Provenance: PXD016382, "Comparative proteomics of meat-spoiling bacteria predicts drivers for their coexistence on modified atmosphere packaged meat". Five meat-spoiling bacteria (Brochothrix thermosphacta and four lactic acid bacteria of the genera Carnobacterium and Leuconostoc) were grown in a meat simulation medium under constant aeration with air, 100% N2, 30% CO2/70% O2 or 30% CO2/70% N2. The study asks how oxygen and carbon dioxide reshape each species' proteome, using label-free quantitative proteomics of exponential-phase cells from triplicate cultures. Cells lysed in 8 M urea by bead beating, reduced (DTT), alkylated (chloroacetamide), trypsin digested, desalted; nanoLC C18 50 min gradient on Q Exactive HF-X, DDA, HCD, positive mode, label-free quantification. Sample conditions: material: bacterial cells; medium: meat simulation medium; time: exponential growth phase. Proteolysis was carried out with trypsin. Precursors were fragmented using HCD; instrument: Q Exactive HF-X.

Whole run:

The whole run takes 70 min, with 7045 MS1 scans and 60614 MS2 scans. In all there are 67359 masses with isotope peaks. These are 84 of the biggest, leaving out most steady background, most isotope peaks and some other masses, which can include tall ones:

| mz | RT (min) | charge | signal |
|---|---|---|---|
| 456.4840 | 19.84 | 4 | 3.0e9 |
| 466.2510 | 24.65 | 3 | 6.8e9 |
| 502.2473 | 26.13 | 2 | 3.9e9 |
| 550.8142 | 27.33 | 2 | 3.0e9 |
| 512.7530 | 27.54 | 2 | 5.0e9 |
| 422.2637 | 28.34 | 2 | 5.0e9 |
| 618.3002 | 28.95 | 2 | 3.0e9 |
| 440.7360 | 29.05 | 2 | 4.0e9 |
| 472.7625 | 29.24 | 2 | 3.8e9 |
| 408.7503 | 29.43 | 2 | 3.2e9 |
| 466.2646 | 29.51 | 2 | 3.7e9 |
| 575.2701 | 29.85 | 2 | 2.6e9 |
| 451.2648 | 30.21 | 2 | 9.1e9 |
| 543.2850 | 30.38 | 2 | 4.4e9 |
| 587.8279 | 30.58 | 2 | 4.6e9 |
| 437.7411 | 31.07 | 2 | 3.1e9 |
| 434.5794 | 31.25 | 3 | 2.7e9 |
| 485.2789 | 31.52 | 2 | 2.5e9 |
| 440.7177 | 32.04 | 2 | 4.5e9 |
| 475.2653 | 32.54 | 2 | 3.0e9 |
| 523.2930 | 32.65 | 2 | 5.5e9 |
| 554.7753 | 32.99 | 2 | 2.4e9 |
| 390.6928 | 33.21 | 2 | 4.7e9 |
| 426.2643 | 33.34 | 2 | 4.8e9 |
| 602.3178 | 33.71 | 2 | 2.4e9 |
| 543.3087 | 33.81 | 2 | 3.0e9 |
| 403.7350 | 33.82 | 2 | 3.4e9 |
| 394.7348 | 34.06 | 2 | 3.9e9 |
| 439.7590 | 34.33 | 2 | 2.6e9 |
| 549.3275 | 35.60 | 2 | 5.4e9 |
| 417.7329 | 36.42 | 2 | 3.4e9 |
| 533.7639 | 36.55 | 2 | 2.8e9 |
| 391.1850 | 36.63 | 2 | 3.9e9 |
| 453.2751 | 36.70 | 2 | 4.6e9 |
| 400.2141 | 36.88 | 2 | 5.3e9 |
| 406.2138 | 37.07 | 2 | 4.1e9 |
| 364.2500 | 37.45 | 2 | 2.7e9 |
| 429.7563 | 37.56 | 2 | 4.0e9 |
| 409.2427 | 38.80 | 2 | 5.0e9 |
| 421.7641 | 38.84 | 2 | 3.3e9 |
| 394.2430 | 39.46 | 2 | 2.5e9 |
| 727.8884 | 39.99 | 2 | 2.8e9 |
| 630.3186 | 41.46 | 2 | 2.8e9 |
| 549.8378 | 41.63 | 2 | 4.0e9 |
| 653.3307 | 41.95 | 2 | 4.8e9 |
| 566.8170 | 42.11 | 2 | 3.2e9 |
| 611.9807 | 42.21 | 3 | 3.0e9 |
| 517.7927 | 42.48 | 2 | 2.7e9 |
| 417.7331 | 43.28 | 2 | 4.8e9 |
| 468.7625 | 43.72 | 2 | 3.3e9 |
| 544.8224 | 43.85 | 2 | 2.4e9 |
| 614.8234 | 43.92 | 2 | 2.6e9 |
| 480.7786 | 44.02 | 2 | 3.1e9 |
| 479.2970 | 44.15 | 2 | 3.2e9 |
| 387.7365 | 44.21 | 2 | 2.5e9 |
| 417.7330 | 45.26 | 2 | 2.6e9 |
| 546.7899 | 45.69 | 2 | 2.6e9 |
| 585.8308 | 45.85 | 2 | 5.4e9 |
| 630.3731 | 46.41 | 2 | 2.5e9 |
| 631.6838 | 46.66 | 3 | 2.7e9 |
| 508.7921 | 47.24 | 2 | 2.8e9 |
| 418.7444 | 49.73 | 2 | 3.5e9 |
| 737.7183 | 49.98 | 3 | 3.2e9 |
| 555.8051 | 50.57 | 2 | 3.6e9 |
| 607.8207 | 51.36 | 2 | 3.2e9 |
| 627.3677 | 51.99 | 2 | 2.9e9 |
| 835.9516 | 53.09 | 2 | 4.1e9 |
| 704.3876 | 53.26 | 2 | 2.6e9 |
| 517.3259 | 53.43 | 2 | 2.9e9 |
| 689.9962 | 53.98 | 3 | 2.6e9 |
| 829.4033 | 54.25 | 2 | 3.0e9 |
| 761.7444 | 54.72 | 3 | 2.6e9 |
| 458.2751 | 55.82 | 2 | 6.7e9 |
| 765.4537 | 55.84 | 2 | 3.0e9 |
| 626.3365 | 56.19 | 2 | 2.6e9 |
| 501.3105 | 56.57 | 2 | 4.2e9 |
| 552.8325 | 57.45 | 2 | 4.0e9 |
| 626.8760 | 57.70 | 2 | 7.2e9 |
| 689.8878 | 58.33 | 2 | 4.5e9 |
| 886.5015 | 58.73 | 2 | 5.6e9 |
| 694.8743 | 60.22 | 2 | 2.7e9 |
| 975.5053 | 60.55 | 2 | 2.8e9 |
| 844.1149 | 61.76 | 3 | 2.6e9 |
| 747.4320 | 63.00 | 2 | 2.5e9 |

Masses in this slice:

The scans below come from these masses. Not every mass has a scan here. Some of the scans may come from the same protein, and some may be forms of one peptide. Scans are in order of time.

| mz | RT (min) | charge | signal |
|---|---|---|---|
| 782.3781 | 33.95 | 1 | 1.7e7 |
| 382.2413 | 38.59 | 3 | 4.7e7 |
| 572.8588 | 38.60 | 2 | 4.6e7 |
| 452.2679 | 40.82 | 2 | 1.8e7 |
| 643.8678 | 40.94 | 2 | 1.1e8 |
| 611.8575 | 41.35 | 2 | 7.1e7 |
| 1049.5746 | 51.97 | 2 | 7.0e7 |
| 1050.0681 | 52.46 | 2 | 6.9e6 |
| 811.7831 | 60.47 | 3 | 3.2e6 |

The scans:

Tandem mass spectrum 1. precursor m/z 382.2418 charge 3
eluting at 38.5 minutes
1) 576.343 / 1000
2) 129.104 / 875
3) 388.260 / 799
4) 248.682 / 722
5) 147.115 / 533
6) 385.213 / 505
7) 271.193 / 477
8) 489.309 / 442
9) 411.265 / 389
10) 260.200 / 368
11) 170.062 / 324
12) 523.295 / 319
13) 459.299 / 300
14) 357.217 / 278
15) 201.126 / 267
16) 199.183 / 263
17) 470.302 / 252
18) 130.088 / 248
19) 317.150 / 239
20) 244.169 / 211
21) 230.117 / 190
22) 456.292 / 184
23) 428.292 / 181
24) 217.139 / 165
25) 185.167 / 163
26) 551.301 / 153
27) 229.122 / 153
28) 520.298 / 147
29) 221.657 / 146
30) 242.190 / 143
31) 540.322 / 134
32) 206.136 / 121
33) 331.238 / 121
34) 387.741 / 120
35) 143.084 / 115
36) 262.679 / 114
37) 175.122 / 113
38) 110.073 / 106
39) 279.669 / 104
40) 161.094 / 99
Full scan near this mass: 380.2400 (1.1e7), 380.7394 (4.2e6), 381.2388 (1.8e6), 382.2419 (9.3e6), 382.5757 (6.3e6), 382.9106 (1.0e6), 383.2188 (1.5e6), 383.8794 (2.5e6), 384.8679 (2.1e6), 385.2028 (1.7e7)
Fragment annotation:
147.12 → y1
260.20 → y2
331.24 → y3
388.26 → y4
489.31 → y5
576.34 → y6
242.19 → b2
357.22 → b3
470.30 → b4
129.10 → y1-H2O
130.09 → y1-NH3
279.67 → y6-H2O(2+)
230.12 → int. TGA
317.15 → int. STGA
Suggested sequence: IKDLVSTGALK
Probability correct: 0.99
Other candidates: nothing close

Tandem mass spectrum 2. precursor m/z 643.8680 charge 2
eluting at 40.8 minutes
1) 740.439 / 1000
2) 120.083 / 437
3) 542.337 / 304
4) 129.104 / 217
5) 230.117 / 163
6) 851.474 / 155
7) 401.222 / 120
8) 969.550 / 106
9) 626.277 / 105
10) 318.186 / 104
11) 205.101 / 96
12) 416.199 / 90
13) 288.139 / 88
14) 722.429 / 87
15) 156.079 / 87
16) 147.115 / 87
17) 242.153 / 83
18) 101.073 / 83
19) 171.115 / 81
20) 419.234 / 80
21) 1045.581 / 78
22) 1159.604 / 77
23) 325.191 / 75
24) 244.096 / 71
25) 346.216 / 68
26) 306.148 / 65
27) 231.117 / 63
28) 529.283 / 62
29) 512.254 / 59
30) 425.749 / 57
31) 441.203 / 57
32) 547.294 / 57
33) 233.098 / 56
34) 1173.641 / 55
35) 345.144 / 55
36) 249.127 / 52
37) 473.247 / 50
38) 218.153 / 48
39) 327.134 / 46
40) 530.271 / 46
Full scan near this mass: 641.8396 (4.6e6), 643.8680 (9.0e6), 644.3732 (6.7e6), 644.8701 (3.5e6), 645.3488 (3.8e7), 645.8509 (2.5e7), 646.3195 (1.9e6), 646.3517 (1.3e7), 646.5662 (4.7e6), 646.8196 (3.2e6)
Fragment annotation:
147.12 → y1
218.15 → y2
346.22 → y3
542.34 → y5
740.44 → y7
969.55 → y9
1173.64 → y11
171.12 → b2
318.19 → b3
419.23 → b4
547.29 → b5
129.10 → y1-H2O
722.43 → y7-H2O
851.47 → y8-NH3
425.75 → y8-H2O(2+)
401.22 → b4-H2O
529.28 → b5-H2O
530.27 → b5-NH3
205.10 → int. GF
230.12 → int. TQ
231.12 → int. FT-H2O
249.13 → int. FT
288.14 → int. GFT-H2O
306.15 → int. GFT
325.19 → int. PVQ
101.07 → immonium Q
120.08 → immonium F
Suggested sequence: IGFTQPTPVQAK
Probability correct: 0.99
Other candidates: nothing close

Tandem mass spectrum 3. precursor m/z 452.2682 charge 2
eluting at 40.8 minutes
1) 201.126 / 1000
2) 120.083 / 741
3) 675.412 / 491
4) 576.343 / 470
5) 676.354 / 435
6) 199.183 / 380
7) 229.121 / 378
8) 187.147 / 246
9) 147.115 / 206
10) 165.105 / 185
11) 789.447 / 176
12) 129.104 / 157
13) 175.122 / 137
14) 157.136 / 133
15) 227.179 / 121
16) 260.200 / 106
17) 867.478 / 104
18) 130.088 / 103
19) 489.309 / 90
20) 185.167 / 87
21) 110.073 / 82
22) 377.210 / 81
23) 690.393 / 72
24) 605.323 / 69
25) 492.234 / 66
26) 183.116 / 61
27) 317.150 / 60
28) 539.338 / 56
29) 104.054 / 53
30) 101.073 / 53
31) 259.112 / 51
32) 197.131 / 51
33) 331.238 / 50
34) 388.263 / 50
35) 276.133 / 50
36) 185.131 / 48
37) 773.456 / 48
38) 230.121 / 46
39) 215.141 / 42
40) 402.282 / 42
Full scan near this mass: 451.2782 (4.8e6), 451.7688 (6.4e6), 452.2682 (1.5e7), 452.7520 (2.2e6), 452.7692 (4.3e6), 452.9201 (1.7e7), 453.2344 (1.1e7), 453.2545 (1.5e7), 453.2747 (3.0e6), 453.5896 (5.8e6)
Against scan 1, the neutral mass is about 241.18 Da lighter. Recurring here: that scan's y1, y2, y3, y4, y5 and y6. Shifted by that mass: scan 1's b4 to 229.12 (b2 here).
Fragment annotation:
147.12 → y1
260.20 → y2
331.24 → y3
388.26 → y4
489.31 → y5
576.34 → y6
675.41 → y7
229.12 → b2
129.10 → y1-H2O
130.09 → y1-NH3
201.13 → a2
157.14 → int. AL-CO
185.13 → int. AL
317.15 → int. STGA
Suggested sequence: DLVSTGALK
Probability correct: 0.99
Other candidates: nothing close
Likely interfering peptide: ILALDTEK [z=2] - b2 227.18, y3 377.21, y4 492.23, y5 605.32, y7 789.45

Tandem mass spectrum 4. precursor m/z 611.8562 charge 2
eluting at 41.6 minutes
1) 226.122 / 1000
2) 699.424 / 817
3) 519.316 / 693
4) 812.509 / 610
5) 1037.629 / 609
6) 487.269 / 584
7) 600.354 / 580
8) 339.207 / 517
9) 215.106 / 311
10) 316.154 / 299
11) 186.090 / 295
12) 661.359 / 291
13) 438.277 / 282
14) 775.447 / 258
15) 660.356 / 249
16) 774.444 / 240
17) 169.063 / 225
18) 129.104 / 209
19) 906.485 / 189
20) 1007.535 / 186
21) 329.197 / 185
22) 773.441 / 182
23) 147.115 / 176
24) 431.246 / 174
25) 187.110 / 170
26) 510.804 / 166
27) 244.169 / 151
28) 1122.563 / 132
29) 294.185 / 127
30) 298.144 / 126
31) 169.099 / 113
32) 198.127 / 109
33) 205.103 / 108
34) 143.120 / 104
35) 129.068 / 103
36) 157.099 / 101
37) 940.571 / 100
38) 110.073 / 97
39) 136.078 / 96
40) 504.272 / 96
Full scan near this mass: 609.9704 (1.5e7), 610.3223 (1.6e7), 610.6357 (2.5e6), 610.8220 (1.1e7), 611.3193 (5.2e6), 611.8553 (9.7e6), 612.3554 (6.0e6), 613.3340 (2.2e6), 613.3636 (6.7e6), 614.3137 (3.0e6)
Fragment annotation:
329.20 → y3
487.27 → y5
600.35 → y6
699.42 → y7
812.51 → y8
940.57 → y9
1037.63 → y10
519.32 → y10(2+)
186.09 → b2
510.80 → y10-NH3(2+)
169.06 → b2-NH3
198.13 → int. QP-CO
226.12 → int. QP
339.21 → int. PQI
438.28 → int. PQIV
Suggested sequence: GQPQIVIGTPGR
Probability correct: 0.99
Other candidates: nothing close

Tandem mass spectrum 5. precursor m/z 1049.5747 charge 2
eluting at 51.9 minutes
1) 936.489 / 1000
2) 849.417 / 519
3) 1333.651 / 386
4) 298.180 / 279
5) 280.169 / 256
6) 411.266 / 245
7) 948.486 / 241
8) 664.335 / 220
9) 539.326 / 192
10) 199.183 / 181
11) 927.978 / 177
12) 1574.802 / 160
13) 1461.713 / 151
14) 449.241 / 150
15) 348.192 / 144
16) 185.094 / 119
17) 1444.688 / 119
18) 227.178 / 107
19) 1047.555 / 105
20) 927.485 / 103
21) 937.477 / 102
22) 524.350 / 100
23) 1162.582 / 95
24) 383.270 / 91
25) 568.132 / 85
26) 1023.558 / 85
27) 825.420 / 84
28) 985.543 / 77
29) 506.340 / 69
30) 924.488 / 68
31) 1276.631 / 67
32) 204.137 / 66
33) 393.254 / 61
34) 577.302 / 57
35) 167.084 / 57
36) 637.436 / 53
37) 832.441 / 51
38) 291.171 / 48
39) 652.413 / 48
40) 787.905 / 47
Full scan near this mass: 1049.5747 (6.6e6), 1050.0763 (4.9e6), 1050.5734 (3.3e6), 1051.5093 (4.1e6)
Fragment annotation:
204.14 → y2
291.17 → y3
348.19 → y4
449.24 → y5
577.30 → y6
664.34 → y7
849.42 → y9
948.49 → y10
1047.56 → y11
1162.58 → y12
1276.63 → y13
1333.65 → y14
1461.71 → y15
1574.80 → y16
787.91 → y16(2+)
936.49 → y19(2+)
227.18 → b2
411.27 → b4
524.35 → b5
637.44 → b6
1444.69 → y15-NH3
927.49 → y19-H2O(2+)
927.98 → y19-NH3(2+)
393.25 → b4-H2O
506.34 → b5-H2O
199.18 → a2
383.27 → a4
167.08 → int. PS-H2O
185.09 → int. PS
280.17 → int. IPS-H2O
298.18 → int. IPS
539.33 → int. PSILQ
Suggested sequence: LIPSILQGNDVVGQSQTGSGK
Probability correct: 0.99
Other candidates: nothing close

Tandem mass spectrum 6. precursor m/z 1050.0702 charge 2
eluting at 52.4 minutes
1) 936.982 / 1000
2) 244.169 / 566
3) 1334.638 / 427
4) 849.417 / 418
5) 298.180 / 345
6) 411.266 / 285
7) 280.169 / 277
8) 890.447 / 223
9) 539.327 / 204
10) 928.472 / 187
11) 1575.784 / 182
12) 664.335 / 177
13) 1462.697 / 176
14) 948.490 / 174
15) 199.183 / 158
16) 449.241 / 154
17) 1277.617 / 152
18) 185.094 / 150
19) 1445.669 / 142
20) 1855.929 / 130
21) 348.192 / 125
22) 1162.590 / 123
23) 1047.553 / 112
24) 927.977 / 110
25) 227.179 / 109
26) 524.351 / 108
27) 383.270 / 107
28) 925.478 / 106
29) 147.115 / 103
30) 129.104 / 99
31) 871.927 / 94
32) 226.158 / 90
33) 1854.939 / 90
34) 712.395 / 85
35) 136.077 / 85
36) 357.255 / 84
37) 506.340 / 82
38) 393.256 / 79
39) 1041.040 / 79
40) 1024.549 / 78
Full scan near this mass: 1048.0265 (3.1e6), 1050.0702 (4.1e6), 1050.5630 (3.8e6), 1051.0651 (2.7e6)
Relative to scan 5, this peptide measures about 0.99 Da heavier. Recurring here: scan 5's b5, y4, y5, y7, y9, y10, y11 and y12. Shifted by that mass, divided by the ion's charge: scan 5's y13 to 1277.62, y14 to 1334.64, y15 to 1462.70, y16 to 1575.78, y19(2+) to 936.98.
Fragment annotation:
147.12 → y1
348.19 → y4
449.24 → y5
664.34 → y7
849.42 → y9
948.49 → y10
1047.55 → y11
1162.59 → y12
1277.62 → y13
1334.64 → y14
1462.70 → y15
1575.78 → y16
936.98 → y19(2+)
227.18 → b2
411.27 → b4
524.35 → b5
129.10 → y1-H2O
1445.67 → y15-NH3
1854.94 → y19-H2O
1855.93 → y19-NH3
927.98 → y19-H2O(2+)
928.47 → y19-NH3(2+)
393.26 → b4-H2O
506.34 → b5-H2O
199.18 → a2
383.27 → a4
185.09 → int. PS
280.17 → int. IPS-H2O
298.18 → int. IPS
539.33 → int. PSILQ
Suggested sequence: LIPSILQGN(deam)DVVGQSQTGSGK
Probability correct: 0.99
Other candidates: nothing close

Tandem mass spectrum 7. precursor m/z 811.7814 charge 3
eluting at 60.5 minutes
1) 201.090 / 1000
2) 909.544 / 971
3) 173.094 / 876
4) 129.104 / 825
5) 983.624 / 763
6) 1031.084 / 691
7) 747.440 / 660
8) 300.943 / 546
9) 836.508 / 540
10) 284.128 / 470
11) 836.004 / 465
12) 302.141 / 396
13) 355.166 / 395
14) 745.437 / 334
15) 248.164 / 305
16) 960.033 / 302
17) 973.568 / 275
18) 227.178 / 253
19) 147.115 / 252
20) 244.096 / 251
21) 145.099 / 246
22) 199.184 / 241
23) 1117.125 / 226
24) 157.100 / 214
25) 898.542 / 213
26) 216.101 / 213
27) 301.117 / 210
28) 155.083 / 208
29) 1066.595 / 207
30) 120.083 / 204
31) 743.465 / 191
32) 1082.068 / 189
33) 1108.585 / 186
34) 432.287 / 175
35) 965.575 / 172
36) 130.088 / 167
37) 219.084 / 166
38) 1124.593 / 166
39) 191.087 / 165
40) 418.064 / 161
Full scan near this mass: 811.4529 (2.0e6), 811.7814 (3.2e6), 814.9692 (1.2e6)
Fragment annotation:
147.12 → y1
248.16 → y2
432.29 → y4
983.62 → y9
743.47 → y13(2+)
836.00 → y15(2+)
909.54 → y16(2+)
973.57 → y17(2+)
1031.08 → y18(2+)
1066.60 → y19(2+)
1117.13 → y20(2+)
201.09 → b2
302.14 → b3
129.10 → y1-H2O
130.09 → y1-NH3
284.13 → b3-H2O
355.17 → b4-H2O
173.09 → a2
199.18 → int. II-CO
216.10 → int. N(deam)Q-CO
227.18 → int. II
244.10 → int. N(deam)Q
120.08 → immonium F
836.51 → y15(2+)+i
Suggested sequence: AETAN(deam)QFGQFNLKPEIIVALTK
Probability correct: 0.95
Other candidates: nothing close

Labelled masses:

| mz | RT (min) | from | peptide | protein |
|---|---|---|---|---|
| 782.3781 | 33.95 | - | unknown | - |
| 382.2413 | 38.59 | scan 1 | IKDLVSTGALK | cshB |
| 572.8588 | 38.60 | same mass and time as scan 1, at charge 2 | IKDLVSTGALK | cshB |
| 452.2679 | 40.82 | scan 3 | DLVSTGALK | cshB |
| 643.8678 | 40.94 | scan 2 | IGFTQPTPVQAK | cshB |
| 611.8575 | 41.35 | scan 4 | GQPQIVIGTPGR | cshB |
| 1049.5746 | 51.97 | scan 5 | LIPSILQGNDVVGQSQTGSGK | cshB |
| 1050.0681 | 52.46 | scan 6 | LIPSILQGN(deam)DVVGQSQTGSGK | cshB |
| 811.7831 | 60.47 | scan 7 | AETAN(deam)QFGQFNLKPEIIVALTK | cshB |

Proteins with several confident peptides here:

- Scans 1, 2, 3, 4, 5, 6 and 7: 6 peptides of DEAD-box ATP-dependent RNA helicase CshB (cshB, A0A9Q3T054). These scans cover residues 2-56 and 126-148 of its 454 residues.